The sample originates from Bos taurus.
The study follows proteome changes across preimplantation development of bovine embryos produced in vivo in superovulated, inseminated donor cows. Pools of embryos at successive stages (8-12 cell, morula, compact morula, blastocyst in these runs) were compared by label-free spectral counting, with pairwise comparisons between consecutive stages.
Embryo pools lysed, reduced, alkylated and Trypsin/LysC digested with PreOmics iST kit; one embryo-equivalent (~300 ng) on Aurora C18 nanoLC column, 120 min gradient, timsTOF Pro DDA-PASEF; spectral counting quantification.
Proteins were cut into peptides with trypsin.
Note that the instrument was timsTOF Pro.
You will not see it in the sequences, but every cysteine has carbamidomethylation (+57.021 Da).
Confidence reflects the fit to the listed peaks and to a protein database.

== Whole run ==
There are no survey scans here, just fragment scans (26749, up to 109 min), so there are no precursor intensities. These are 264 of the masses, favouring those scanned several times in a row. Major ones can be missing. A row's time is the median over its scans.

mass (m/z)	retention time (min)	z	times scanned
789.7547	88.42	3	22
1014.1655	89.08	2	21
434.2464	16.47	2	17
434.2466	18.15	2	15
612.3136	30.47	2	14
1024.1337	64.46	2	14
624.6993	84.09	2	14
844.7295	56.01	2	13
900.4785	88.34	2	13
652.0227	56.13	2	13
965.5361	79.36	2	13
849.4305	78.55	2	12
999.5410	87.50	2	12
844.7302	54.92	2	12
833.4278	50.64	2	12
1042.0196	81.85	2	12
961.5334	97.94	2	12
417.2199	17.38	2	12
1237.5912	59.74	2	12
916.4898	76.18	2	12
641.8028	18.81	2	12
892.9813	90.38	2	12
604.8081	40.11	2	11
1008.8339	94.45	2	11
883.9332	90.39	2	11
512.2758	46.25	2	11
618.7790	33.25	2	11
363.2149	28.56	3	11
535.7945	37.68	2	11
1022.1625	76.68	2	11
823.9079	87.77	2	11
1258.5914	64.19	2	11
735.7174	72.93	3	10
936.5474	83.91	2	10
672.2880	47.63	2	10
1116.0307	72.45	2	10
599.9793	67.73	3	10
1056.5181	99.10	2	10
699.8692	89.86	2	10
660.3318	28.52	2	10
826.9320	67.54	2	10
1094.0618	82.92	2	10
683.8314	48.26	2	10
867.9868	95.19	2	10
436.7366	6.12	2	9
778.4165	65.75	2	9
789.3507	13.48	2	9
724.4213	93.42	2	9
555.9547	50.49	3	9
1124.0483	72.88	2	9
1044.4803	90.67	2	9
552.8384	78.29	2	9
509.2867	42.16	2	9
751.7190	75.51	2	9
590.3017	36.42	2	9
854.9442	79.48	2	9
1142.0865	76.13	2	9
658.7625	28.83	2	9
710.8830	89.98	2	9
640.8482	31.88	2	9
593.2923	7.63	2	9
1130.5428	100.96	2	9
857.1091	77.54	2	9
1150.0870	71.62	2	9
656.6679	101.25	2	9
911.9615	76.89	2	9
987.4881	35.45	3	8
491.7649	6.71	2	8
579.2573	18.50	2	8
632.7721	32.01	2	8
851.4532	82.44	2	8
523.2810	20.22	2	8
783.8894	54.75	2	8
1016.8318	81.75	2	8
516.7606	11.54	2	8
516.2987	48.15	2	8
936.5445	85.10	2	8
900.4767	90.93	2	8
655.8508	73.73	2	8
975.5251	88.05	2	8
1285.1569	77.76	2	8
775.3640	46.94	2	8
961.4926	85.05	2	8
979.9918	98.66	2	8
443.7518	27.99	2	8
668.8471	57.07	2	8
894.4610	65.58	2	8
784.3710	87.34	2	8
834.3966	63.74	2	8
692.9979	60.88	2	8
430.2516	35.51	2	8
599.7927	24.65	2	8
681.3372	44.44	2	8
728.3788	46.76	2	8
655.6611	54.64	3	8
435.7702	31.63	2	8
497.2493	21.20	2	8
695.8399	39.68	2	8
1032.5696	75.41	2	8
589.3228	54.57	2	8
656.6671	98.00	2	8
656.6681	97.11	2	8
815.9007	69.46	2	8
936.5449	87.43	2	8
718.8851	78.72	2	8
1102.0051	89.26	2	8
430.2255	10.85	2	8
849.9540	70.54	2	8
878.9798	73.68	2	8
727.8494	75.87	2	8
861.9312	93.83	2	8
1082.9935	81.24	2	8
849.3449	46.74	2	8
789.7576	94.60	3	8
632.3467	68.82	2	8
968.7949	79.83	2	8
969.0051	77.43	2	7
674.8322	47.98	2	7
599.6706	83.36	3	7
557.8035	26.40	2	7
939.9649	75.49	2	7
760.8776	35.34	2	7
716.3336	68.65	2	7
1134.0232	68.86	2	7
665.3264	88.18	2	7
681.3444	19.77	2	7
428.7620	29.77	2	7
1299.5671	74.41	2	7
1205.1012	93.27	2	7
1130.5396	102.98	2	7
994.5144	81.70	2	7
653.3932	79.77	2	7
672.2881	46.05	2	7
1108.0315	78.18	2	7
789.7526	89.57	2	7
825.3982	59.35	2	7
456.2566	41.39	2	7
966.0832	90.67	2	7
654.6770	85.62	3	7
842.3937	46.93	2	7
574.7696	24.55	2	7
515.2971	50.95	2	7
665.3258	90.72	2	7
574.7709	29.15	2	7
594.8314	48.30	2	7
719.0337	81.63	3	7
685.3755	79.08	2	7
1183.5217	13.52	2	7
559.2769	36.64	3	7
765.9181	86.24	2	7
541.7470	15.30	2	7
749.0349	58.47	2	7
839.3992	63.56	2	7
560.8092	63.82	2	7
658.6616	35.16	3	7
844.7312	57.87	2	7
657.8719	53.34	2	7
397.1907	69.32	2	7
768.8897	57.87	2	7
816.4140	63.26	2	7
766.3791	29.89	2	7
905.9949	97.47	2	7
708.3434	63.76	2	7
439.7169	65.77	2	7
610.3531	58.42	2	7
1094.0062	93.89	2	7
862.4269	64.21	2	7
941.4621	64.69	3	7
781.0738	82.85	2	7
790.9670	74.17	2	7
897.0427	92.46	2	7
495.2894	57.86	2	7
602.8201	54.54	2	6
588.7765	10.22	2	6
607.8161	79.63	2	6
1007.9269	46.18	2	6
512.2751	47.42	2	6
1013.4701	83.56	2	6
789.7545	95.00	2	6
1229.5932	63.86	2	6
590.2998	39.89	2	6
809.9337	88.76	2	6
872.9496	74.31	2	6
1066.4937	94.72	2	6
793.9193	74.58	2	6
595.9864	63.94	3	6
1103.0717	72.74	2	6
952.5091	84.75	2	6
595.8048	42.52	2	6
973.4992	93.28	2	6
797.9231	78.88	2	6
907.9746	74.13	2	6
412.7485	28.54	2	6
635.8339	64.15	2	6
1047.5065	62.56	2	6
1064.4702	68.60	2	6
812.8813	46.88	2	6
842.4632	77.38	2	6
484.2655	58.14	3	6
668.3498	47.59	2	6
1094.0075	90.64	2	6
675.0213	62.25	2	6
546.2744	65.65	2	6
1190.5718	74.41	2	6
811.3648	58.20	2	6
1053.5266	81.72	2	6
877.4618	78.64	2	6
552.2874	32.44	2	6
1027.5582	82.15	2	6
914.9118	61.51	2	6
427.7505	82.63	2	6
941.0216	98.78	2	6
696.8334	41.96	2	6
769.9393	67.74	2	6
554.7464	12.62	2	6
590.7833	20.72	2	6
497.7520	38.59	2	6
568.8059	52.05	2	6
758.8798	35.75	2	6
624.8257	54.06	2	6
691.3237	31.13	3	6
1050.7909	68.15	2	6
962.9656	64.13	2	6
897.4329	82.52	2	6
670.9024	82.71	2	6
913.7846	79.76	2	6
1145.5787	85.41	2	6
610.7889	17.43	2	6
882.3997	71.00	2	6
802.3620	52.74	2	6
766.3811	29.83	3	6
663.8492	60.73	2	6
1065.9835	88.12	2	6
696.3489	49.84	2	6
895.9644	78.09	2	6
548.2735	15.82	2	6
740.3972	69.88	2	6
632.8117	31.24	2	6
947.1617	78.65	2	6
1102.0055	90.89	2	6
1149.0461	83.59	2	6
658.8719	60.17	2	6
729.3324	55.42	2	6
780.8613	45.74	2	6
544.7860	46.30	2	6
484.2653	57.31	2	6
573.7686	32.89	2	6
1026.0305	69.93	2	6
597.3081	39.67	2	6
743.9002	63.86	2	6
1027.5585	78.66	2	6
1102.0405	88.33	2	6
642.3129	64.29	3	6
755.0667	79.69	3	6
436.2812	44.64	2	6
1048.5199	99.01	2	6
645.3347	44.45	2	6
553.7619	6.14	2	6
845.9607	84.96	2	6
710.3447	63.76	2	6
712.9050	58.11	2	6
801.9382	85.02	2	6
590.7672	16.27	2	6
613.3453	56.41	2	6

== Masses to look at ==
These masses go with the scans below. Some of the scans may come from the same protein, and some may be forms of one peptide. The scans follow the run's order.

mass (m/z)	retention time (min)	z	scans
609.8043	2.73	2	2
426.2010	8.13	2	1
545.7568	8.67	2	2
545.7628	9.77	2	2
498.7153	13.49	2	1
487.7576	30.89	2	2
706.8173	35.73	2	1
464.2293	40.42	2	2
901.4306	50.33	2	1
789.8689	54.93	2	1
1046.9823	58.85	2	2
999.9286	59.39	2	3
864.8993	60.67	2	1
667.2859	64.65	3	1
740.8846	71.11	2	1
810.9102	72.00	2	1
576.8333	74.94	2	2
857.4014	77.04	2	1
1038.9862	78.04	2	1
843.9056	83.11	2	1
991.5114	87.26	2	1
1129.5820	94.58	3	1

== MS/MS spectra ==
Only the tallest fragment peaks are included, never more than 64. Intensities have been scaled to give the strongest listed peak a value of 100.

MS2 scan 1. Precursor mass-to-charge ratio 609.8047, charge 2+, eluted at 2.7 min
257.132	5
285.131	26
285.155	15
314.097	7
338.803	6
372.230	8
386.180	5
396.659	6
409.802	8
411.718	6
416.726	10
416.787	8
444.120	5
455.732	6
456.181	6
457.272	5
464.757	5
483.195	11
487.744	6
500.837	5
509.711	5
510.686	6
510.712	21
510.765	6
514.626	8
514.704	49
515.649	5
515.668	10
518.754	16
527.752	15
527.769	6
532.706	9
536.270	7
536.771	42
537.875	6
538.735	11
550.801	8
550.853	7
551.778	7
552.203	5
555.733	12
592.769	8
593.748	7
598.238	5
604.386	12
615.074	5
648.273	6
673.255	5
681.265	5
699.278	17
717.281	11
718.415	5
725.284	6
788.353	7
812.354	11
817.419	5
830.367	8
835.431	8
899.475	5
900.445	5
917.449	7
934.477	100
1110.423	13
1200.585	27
Proposed sequence: FHTDDTINKK, probability 0.99
Protein: Metalloendopeptidase (TLL2, F1MF35)
Interpreted peaks:
m/z 285.131: b2
m/z 372.230: y3-NH3
m/z 386.180: b3
m/z 457.272: int(TINK)
m/z 483.195: b4-H2O
m/z 527.752: b9-H2O²⁺
m/z 536.270: y9²⁺
m/z 699.278: b6-H2O
m/z 717.281: b6
m/z 718.415: y6
m/z 812.354: b7-H2O
m/z 830.367: b7
m/z 917.449: y8-NH3
m/z 934.477: y8

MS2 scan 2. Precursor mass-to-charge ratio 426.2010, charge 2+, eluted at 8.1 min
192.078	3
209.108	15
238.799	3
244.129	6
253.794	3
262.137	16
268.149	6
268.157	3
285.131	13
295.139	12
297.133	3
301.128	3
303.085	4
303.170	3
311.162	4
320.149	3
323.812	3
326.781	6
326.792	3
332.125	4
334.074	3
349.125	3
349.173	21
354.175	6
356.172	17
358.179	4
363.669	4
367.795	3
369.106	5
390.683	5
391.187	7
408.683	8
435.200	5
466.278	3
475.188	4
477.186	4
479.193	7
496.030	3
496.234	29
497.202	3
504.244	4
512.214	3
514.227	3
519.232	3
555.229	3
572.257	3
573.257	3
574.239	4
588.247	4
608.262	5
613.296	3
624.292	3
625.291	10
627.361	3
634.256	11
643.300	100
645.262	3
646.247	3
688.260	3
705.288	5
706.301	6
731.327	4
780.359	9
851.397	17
Proposed sequence: AHFFSDK, probability 0.99
Protein: Metalloendopeptidase (TLL2, F1MF35)
Interpreted peaks:
m/z 244.129: y2-H2O
m/z 262.137: y2
m/z 285.131: int(HF)
m/z 295.139: int(FF)
m/z 356.172: b3
m/z 390.683: y6²⁺
m/z 496.234: y4
m/z 519.232: int(HFFS)
m/z 572.257: b5-H2O
m/z 625.291: y5-H2O
m/z 643.300: y5
m/z 705.288: b6
m/z 780.359: y6
m/z 851.397: precursor

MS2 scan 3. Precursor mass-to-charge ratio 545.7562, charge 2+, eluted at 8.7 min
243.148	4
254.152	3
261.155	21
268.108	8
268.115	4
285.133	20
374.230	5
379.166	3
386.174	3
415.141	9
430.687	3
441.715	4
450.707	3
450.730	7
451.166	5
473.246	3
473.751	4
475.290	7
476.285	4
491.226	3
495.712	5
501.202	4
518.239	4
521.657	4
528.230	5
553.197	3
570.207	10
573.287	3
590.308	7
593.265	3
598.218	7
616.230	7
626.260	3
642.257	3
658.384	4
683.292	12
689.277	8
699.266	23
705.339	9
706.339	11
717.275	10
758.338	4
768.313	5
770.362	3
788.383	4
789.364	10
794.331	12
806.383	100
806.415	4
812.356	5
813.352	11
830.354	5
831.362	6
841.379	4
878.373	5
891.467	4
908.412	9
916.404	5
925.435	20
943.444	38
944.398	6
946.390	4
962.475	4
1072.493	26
Compared with scan 1, the neutral mass is about 128.10 Da lighter. The peaks in common include scan 1's b2, b3, b6 and b7. Shifted by that mass: scan 1's y6 to 590.308 (y5 here), y8 to 806.383 (y7 here).
Proposed sequence: FHTDDTINK, probability 0.99
Protein: Metalloendopeptidase (TLL2, F1MF35)
Interpreted peaks:
m/z 261.155: y2
m/z 285.133: b2
m/z 374.230: y3
m/z 386.174: b3
m/z 475.290: y4
m/z 501.202: b4
m/z 573.287: y5-NH3
m/z 590.308: y5
m/z 598.218: b5-H2O
m/z 616.230: b5
m/z 699.266: b6-H2O
m/z 705.339: y6
m/z 717.275: b6
m/z 788.383: y7-H2O
m/z 789.364: y7-NH3
m/z 806.383: y7
m/z 812.356: b7-H2O
m/z 830.354: b7
m/z 916.404: a8
m/z 925.435: y8-H2O
m/z 943.444: y8
m/z 944.398: b8

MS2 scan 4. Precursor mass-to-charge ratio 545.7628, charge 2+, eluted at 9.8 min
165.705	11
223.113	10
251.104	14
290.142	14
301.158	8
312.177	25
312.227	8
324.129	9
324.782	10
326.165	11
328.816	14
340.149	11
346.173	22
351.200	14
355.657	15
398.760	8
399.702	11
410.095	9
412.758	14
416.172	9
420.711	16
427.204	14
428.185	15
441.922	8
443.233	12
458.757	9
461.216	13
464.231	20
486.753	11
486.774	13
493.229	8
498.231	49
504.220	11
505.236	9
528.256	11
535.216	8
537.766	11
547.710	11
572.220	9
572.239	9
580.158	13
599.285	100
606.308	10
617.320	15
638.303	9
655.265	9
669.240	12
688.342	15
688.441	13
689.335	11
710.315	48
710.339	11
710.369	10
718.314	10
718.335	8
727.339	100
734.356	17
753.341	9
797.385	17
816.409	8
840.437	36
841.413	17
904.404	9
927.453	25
Proposed sequence: YSLQTADHR, probability 0.99
Protein: Fascin (FSCN1, Q3MHK9)
Interpreted peaks:
m/z 251.104: b2
m/z 312.177: y2
m/z 324.129: int(ADH)
m/z 346.173: b3-H2O
m/z 355.657: y6-NH3²⁺
m/z 416.172: int(QTAD)
m/z 420.711: y7²⁺
m/z 427.204: y3
m/z 464.231: y8²⁺
m/z 498.231: y4
m/z 599.285: y5
m/z 710.315: y6-NH3
m/z 727.339: y6
m/z 840.437: y7
m/z 927.453: y8

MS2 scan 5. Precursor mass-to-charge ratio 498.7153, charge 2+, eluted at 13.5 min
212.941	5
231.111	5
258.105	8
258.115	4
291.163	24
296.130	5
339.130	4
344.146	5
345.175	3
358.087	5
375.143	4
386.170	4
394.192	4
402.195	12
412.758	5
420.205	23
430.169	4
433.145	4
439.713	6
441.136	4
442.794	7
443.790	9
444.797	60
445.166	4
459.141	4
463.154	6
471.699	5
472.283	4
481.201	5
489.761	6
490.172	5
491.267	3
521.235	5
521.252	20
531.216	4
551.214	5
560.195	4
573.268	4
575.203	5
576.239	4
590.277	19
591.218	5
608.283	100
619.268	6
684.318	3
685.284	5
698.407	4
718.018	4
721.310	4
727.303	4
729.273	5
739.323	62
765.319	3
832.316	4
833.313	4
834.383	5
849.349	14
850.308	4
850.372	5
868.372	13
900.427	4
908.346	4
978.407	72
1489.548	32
Proposed sequence: QEMSTEGSK, probability 0.99
Protein: Clusterin (CLU, P17697)
Interpreted peaks:
m/z 258.105: b2
m/z 291.163: y3
m/z 296.130: y6-NH3²⁺
m/z 402.195: y4-H2O
m/z 420.205: y4
m/z 521.252: y5
m/z 560.195: b5-NH3
m/z 590.277: y6-H2O
m/z 608.283: y6
m/z 721.310: y7-H2O
m/z 739.323: y7
m/z 868.372: y8

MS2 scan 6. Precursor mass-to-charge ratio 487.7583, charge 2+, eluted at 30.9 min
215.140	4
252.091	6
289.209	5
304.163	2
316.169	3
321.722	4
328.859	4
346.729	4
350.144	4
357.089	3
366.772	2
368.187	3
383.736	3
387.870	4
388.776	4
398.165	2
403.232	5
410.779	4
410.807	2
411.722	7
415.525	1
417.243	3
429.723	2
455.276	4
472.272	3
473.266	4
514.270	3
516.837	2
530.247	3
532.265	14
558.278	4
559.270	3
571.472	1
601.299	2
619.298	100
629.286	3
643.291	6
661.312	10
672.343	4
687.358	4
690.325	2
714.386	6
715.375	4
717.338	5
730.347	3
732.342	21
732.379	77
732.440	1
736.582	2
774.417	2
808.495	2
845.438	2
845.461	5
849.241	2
Proposed sequence: unidentified

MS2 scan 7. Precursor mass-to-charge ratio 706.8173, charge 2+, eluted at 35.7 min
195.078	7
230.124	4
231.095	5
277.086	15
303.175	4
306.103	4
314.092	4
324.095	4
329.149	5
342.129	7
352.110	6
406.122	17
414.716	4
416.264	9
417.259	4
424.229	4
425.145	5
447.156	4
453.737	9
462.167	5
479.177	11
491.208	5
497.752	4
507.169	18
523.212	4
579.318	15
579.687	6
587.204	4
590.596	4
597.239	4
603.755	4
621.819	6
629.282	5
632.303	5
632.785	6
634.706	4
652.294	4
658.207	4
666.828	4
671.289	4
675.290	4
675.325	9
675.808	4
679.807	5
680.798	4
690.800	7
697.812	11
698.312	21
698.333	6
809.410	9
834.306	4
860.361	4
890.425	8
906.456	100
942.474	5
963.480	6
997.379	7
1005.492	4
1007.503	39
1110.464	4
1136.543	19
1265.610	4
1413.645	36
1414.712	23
Proposed sequence: M[Oxidation]EETPTEYLQR, probability 0.99
Protein: ATP-binding cassette sub-family F member 1 (ABCF1, A0A3Q1NB13)
Interpreted peaks:
m/z 231.095: int(ET)
m/z 277.086: b2
m/z 303.175: y2
m/z 342.129: b3-CH4SO
m/z 406.122: b3
m/z 416.264: y3
m/z 453.737: y7²⁺
m/z 479.177: a4
m/z 491.208: int(PTEY)
m/z 507.169: b4
m/z 579.318: y4
m/z 697.812: precursor-H2O²⁺
m/z 698.312: precursor-NH3²⁺
m/z 809.410: y6
m/z 834.306: b7
m/z 906.456: y7
m/z 997.379: b8
m/z 1007.503: y8
m/z 1110.464: b9
m/z 1136.543: y9
m/z 1265.610: y10

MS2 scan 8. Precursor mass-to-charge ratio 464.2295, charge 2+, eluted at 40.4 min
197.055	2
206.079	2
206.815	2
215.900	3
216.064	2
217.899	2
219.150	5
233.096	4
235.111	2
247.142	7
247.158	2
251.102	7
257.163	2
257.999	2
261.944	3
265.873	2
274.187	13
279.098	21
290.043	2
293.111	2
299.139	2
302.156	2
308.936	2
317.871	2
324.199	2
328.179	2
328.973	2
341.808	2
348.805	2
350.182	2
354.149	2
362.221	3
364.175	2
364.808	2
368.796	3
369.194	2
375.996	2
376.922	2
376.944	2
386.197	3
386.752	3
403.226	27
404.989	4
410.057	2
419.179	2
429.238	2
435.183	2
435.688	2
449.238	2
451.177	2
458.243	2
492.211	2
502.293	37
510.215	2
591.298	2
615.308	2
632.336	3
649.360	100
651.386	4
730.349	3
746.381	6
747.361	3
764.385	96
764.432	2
Proposed sequence: YDFVEVR, probability 0.99
Protein: Metalloendopeptidase (TLL2, F1MF35)
Interpreted peaks:
m/z 247.142: int(FV)
m/z 251.102: a2
m/z 274.187: y2
m/z 279.098: b2
m/z 386.197: y3-NH3
m/z 403.226: y3
m/z 502.293: y4
m/z 632.336: y5-NH3
m/z 649.360: y5
m/z 746.381: y6-H2O
m/z 747.361: y6-NH3
m/z 764.385: y6

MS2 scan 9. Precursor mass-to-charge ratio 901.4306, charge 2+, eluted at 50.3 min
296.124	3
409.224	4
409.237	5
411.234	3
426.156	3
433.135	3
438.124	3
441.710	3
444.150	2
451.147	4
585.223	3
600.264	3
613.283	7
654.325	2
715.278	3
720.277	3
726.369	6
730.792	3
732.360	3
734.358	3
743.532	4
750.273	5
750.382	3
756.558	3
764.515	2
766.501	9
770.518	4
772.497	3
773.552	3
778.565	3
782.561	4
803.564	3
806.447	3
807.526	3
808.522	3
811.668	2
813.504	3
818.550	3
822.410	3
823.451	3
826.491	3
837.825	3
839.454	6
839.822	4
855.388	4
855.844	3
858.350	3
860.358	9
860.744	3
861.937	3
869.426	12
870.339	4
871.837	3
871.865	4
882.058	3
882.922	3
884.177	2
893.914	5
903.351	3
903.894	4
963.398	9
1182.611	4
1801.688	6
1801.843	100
Proposed sequence: SSEM[Oxidation]GIENVILGM[Oxidation]PHR, probability 0.90
Protein: 2-oxoglutarate dehydrogenase-like, mitochondrial (OGDHL, A0A3Q1MWU4)
Interpreted peaks:
m/z 433.135: b4-H2O
m/z 451.147: b4
m/z 613.283: y5
m/z 726.369: y6
m/z 839.454: y7
m/z 869.426: precursor-CH4SO²⁺
m/z 963.398: b9
m/z 1801.843: precursor

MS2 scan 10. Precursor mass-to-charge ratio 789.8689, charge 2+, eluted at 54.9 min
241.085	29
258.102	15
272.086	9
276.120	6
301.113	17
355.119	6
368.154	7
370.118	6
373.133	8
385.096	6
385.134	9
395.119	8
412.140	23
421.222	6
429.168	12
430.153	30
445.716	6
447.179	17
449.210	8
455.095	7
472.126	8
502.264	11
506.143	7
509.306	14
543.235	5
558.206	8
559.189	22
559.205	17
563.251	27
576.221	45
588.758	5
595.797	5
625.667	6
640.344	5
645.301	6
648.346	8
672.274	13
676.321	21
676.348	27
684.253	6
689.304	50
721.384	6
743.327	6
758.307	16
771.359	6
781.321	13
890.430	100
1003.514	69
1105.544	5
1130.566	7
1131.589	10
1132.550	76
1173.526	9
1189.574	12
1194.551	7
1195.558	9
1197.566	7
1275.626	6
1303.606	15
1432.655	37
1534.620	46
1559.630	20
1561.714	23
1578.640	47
Proposed sequence: unidentified

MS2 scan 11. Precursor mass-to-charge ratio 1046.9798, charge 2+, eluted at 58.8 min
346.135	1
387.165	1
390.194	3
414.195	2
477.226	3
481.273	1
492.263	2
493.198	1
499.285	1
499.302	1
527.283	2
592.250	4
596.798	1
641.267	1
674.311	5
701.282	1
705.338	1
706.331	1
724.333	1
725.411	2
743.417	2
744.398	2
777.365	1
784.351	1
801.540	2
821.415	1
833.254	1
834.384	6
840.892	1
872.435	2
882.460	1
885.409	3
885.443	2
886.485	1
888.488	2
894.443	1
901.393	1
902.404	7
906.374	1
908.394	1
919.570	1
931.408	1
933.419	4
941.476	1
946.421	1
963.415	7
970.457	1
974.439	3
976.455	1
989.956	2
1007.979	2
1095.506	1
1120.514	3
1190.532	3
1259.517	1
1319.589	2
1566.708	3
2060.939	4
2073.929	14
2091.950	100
Proposed sequence: NIADLM[Oxidation]TQAGVEELDSENK, probability 0.99
Protein: Heat shock factor-binding protein 1 (HSBP1, Q3ZC22)
Interpreted peaks:
m/z 390.194: y3
m/z 414.195: b4
m/z 477.226: y4
m/z 499.285: a5
m/z 527.283: b5
m/z 592.250: y5
m/z 674.311: b6
m/z 705.338: y6
m/z 834.384: y7
m/z 885.409: b8-H2O
m/z 933.419: y17²⁺
m/z 963.415: y8
m/z 974.439: b9
m/z 989.956: y18²⁺
m/z 1190.532: y11
m/z 1566.708: y14

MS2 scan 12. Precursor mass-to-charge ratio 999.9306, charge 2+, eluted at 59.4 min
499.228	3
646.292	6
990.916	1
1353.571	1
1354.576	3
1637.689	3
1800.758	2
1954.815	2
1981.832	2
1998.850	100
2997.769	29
Proposed sequence: TPYHFPTMEFTENNDR, probability 0.90
Protein: Clusterin (CLU, P17697)
Interpreted peaks:
m/z 499.228: b4
m/z 646.292: b5
m/z 990.916: precursor-H2O²⁺
m/z 1353.571: y11
m/z 1637.689: y13
m/z 1800.758: y14
m/z 1998.850: precursor

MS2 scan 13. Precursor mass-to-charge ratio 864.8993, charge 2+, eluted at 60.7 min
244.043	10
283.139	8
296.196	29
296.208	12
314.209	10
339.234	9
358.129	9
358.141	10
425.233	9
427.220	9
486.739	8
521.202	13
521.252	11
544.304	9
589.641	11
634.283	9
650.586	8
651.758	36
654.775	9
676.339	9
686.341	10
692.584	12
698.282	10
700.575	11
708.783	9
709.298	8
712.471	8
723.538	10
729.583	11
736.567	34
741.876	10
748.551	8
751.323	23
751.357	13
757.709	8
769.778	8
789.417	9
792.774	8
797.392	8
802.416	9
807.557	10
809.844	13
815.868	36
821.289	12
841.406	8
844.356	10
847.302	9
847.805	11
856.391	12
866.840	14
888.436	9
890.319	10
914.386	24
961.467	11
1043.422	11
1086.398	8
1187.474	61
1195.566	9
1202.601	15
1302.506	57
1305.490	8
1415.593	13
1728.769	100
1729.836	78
Proposed sequence: VTLLDGSEYSCDLEK, probability 0.90
Protein: Protein 4.1 (EPB41L2, A0A3Q1LWK1)
Interpreted peaks:
m/z 296.196: b3-H2O
m/z 314.209: b3
m/z 651.758: y11²⁺
m/z 751.323: y6
m/z 797.392: b8-H2O
m/z 856.391: precursor-NH3²⁺
m/z 914.386: y7
m/z 1043.422: y8
m/z 1187.474: y10
m/z 1302.506: y11
m/z 1415.593: y12

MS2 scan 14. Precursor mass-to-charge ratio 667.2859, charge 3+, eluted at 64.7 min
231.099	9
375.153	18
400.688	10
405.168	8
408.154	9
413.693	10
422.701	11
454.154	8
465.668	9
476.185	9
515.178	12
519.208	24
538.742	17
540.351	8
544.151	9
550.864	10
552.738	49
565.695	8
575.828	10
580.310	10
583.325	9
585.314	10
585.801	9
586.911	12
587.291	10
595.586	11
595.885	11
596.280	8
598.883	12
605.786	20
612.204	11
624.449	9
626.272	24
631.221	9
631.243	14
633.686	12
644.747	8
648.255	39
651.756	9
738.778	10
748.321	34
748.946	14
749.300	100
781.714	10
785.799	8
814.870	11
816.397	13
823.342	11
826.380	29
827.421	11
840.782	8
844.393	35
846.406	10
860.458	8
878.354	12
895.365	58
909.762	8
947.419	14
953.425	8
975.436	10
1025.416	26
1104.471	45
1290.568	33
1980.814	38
Proposed sequence: TPYHFPTMEFTENN[Deamidated]DR, probability 0.80; TPYHFPTMEFTEN[Deamidated]NDR, probability 0.05
The doubt is over which residue is modified.
Protein: Clusterin (CLU, P17697)
Interpreted peaks (best match):
m/z 375.153: y6²⁺
m/z 405.168: y3
m/z 408.154: int(MEF)
m/z 413.693: b7-H2O²⁺
m/z 422.701: b7²⁺
m/z 519.208: y4
m/z 552.738: b9²⁺
m/z 626.272: b10²⁺
m/z 631.221: y5-NH3
m/z 648.255: y5
m/z 749.300: y6
m/z 816.397: a7
m/z 826.380: b7-H2O
m/z 844.393: b7
m/z 878.354: y7-H2O
m/z 975.436: b8
m/z 1025.416: y8
m/z 1104.471: b9

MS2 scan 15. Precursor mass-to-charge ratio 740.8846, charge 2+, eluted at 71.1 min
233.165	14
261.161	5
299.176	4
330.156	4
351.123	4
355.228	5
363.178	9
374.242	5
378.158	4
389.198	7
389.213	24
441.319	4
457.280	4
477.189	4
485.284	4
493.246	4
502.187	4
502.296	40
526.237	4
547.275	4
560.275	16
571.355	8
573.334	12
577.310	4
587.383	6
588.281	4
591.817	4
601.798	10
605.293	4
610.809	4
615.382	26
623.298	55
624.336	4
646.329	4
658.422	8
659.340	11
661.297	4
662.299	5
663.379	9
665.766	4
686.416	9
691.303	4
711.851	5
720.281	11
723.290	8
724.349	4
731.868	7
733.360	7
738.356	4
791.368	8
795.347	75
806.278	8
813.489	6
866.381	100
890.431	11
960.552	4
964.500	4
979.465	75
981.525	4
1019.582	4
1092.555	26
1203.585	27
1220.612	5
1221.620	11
Proposed sequence: FLQLLAGDPYSEK, probability 0.99
Protein: Biotinidase (BTD, A6QQ07)
Interpreted peaks:
m/z 233.165: a2
m/z 261.161: b2
m/z 363.178: y3
m/z 389.213: b3
m/z 485.284: b4-NH3
m/z 502.296: b4
m/z 526.237: y4
m/z 587.383: a5
m/z 601.798: y11-H2O²⁺
m/z 605.293: y5-H2O
m/z 610.809: y11²⁺
m/z 615.382: b5
m/z 623.298: y5
m/z 658.422: a6
m/z 686.416: b6
m/z 731.868: precursor-H2O²⁺
m/z 795.347: y7
m/z 866.381: y8
m/z 979.465: y9
m/z 1092.555: y10
m/z 1203.585: y11-NH3
m/z 1220.612: y11

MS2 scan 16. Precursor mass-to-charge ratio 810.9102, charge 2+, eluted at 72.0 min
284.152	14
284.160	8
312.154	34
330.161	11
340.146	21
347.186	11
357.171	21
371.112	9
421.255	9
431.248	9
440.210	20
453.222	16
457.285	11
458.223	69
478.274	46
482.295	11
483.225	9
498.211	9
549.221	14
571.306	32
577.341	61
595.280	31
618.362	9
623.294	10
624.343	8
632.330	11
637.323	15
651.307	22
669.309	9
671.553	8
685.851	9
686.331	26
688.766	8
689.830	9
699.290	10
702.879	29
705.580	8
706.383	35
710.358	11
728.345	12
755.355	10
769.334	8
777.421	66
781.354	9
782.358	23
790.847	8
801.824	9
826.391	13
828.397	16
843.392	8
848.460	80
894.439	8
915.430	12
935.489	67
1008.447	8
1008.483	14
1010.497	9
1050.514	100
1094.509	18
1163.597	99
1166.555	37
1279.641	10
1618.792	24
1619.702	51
Proposed sequence: DTLQLDSAAEVGFVR, probability 0.99
Protein: DNA mismatch repair protein Msh2 (MSH2, Q3MHE4)
Interpreted peaks:
m/z 312.154: b3-H2O
m/z 330.161: b3
m/z 421.255: y3
m/z 440.210: b4-H2O
m/z 458.223: b4
m/z 478.274: y4
m/z 571.306: b5
m/z 577.341: y5
m/z 637.323: y12-H2O²⁺
m/z 669.309: b6-NH3
m/z 686.331: b6
m/z 702.879: y13²⁺
m/z 706.383: y6
m/z 755.355: b7-H2O
m/z 777.421: y7
m/z 826.391: b8-H2O
m/z 848.460: y8
m/z 915.430: b9
m/z 935.489: y9
m/z 1050.514: y10
m/z 1163.597: y11
Likely also present: VTAAIASNIWAAYDR/2 at m/z 811.41, with y5 595.280, y6 781.354, y7 894.439, y8 1008.483, y10 1166.555, y11 1279.641

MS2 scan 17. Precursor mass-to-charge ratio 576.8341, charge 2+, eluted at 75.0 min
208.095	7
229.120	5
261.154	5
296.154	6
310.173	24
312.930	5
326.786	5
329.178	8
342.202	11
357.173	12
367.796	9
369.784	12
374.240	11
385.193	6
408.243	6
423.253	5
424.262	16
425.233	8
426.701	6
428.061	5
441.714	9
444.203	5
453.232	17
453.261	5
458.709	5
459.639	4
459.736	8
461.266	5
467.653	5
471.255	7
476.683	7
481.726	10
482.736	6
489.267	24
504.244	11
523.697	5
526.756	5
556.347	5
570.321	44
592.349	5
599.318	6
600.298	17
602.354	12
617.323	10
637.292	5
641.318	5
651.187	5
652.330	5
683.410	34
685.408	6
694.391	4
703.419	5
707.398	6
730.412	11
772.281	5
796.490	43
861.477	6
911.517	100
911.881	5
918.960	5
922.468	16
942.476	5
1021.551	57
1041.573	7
Proposed sequence: IQDILFLYK, probability 0.99
Protein: Protein FAM234A (FAM234A, Q2HJE5)
Interpreted peaks:
m/z 310.173: y2
m/z 329.178: a3
m/z 342.202: y5²⁺
m/z 357.173: b3
m/z 374.240: int(ILF)
m/z 423.253: y3
m/z 453.232: b4-NH3
m/z 489.267: int(DILF)
m/z 570.321: y4
m/z 683.410: y5
m/z 730.412: b6
m/z 796.490: y6
m/z 911.517: y7
m/z 1021.551: y8-H2O

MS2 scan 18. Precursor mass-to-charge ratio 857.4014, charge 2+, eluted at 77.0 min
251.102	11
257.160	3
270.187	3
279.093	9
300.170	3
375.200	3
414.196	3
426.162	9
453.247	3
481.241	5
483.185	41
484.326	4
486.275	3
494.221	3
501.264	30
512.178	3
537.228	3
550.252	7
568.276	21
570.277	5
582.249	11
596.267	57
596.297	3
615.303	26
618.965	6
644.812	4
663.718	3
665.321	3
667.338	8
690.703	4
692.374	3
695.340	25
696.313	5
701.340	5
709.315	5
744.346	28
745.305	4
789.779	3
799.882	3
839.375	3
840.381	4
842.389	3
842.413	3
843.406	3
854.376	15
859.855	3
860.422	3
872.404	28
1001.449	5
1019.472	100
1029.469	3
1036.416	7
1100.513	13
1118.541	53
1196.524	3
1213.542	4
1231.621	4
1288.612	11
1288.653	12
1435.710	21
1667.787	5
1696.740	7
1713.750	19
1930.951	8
Proposed sequence: DYFGLVFQENPEQK, probability 0.99
Protein: Protein 4.1 (EPB41L2, A0A3Q1LWK1)
Interpreted peaks:
m/z 251.102: a2
m/z 257.160: y2-H2O
m/z 279.093: b2
m/z 375.200: int(VFQ)
m/z 426.162: b3
m/z 481.241: int(YFGL)
m/z 483.185: b4
m/z 501.264: y4
m/z 568.276: a5
m/z 596.267: b5
m/z 615.303: y5
m/z 667.338: a6
m/z 695.340: b6
m/z 744.346: y6
m/z 799.882: y13²⁺
m/z 872.404: y7
m/z 1001.449: y8-H2O
m/z 1019.472: y8
m/z 1118.541: y9
m/z 1196.524: b10-NH3
m/z 1213.542: b10
m/z 1231.621: y10
m/z 1288.653: y11
m/z 1435.710: y12

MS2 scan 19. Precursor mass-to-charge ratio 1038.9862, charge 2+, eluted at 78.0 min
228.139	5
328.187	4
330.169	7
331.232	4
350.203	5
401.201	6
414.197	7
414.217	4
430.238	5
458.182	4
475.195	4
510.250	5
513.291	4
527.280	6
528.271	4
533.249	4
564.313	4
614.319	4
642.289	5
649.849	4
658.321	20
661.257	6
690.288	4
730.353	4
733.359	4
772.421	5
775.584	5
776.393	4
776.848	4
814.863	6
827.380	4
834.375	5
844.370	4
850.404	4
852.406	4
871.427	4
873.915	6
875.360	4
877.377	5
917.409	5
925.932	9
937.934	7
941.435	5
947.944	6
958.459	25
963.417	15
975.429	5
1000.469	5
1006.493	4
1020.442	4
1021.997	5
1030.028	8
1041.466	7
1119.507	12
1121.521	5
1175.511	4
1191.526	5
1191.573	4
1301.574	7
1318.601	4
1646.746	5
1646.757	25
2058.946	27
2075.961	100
Compared with scan 11, the neutral mass is about 15.99 Da lighter. The peaks in common include scan 11's b4, b5, y7 and y8. Moved by the same mass: that scan's b6 to 658.321, b9 to 958.459.
Proposed sequence: NIADLMTQAGVEELDSENK, probability 0.90
Protein: Heat shock factor-binding protein 1 (HSBP1, Q3ZC22)
Interpreted peaks:
m/z 414.197: b4
m/z 510.250: b5-NH3
m/z 527.280: b5
m/z 658.321: b6
m/z 834.375: y7
m/z 941.435: b9-NH3
m/z 958.459: b9
m/z 963.417: y8
m/z 1119.507: y10
m/z 1301.574: y12-NH3
m/z 1318.601: y12
m/z 1646.757: y15-NH3

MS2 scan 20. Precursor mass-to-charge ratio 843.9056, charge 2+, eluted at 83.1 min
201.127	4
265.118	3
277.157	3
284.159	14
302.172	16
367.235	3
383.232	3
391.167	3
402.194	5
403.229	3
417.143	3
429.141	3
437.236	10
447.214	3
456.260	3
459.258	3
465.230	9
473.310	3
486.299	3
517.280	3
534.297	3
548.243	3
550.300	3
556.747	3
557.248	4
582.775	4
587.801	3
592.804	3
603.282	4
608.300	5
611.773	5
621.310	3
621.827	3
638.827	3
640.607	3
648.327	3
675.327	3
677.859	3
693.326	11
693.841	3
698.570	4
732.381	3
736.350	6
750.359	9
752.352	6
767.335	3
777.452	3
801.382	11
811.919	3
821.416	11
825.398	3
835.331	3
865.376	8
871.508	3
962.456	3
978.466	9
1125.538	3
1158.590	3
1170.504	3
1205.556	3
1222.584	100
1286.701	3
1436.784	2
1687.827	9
Proposed sequence: TSIYPFLDFM[Oxidation]PSPR, probability 0.99
Protein: Biotinidase (BTD, A6QQ07)
Interpreted peaks:
m/z 284.159: b3-H2O
m/z 302.172: b3
m/z 437.236: a4
m/z 447.214: b4-H2O
m/z 456.260: y4
m/z 465.230: b4
m/z 603.282: y5
m/z 693.326: y11²⁺
m/z 750.359: y6
m/z 767.335: int(PFLDFM[Oxidation])
m/z 801.382: y7-CH4SO
m/z 865.376: y7
m/z 978.466: y8
m/z 1125.538: y9
m/z 1158.590: y10-CH4SO
m/z 1205.556: y10-NH3
m/z 1222.584: y10

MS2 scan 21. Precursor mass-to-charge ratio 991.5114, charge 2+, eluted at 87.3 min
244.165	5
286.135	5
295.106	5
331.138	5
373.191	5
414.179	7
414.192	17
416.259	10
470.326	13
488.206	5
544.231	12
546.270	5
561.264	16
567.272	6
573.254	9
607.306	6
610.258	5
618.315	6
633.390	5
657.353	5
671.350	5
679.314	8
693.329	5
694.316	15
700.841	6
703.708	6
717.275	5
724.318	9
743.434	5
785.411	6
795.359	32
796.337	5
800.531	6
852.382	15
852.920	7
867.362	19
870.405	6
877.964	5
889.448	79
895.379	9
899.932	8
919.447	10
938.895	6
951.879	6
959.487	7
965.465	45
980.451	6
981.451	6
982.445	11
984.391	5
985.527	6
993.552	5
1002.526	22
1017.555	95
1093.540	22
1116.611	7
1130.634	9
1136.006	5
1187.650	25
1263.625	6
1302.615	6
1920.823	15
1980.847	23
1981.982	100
Proposed sequence: DLGQFYAGLPAESYPIIK, probability 0.99
Protein: EPM2A interacting protein 1 (EPM2AIP1, A0AAA9T2N9)
Interpreted peaks:
m/z 286.135: b3
m/z 414.192: b4
m/z 470.326: y4
m/z 544.231: b5-NH3
m/z 561.264: b5
m/z 633.390: y5
m/z 724.318: b6
m/z 795.359: b7
m/z 852.382: b8
m/z 965.465: b9
m/z 1017.555: y9
m/z 1130.634: y10
m/z 1187.650: y11
Likely also present: LAMQEFM[Oxidation]ILPVGAENFR/2 at m/z 991.49, with y6 693.329, b7 867.362, y8 889.448, b8 980.451, y9 1002.526

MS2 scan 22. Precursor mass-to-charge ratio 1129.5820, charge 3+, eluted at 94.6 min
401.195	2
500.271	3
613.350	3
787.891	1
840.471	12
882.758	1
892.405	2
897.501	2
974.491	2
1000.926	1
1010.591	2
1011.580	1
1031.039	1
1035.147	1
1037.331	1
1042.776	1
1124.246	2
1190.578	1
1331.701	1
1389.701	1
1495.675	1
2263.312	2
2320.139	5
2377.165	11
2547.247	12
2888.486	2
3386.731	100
Proposed sequence: AITDVINIGIGGSDLGPLM[Oxidation]VTEALKPYSSEGPR, probability 0.90
Protein: Glucose-6-phosphate isomerase (GPI, Q3ZBD7)
Interpreted peaks:
m/z 500.271: b5
m/z 613.350: b6
m/z 840.471: b8
m/z 892.405: y8
m/z 897.501: b9
m/z 974.491: y18²⁺
m/z 1010.591: b10
m/z 1031.039: y19²⁺
m/z 2320.139: y22
m/z 2377.165: y23
m/z 2547.247: y25
m/z 3386.731: precursor

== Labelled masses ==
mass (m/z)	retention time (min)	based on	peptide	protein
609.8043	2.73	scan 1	FHTDDTINKK	TLL2
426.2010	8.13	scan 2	AHFFSDK	TLL2
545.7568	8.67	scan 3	FHTDDTINK	TLL2
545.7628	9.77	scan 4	YSLQTADHR	FSCN1
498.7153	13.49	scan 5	QEMSTEGSK	CLU
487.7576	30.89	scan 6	unassigned	-
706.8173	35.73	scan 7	M[Oxidation]EETPTEYLQR	ABCF1
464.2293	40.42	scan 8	YDFVEVR	TLL2
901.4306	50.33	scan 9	SSEM[Oxidation]GIENVILGM[Oxidation]PHR	OGDHL
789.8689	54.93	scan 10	unassigned	-
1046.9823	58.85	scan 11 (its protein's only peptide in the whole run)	NIADLM[Oxidation]TQAGVEELDSENK	HSBP1 (rests on one peptide)
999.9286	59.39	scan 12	TPYHFPTMEFTENNDR	CLU
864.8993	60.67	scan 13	VTLLDGSEYSCDLEK	EPB41L2
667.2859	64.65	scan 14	TPYHFPTMEFTENN[Deamidated]DR (site uncertain)	CLU
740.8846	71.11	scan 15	FLQLLAGDPYSEK	BTD
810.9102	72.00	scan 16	DTLQLDSAAEVGFVR	MSH2
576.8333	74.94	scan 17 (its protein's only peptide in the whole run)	IQDILFLYK	FAM234A (rests on one peptide)
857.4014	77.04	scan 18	DYFGLVFQENPEQK	EPB41L2
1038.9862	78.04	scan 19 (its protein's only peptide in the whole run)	NIADLMTQAGVEELDSENK	HSBP1 (rests on one peptide)
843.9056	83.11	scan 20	TSIYPFLDFM[Oxidation]PSPR	BTD
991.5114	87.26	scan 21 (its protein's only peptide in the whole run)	DLGQFYAGLPAESYPIIK	EPM2AIP1 (rests on one peptide)
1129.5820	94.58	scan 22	AITDVINIGIGGSDLGPLM[Oxidation]VTEALKPYSSEGPR	GPI

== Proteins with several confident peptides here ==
- Scans 1, 2, 3 and 8: 4 peptides of Metalloendopeptidase (TLL2, F1MF35). These scans cover residues 680-686, 732-738 and 992-1001 of its 1020 residues.
- Scans 5, 12 and 14: 2 peptides of Clusterin (CLU, P17697). These scans cover residues 26-34 and 259-274 of its 439 residues.
- Scans 13 and 18: 2 peptides of Protein 4.1 (EPB41L2, A0A3Q1LWK1). These scans cover residues 210-224 and 245-258 of its 1046 residues.
- Scans 15 and 20: 2 peptides of Biotinidase (BTD, A6QQ07). These scans cover residues 105-118 and 343-355 of its 525 residues.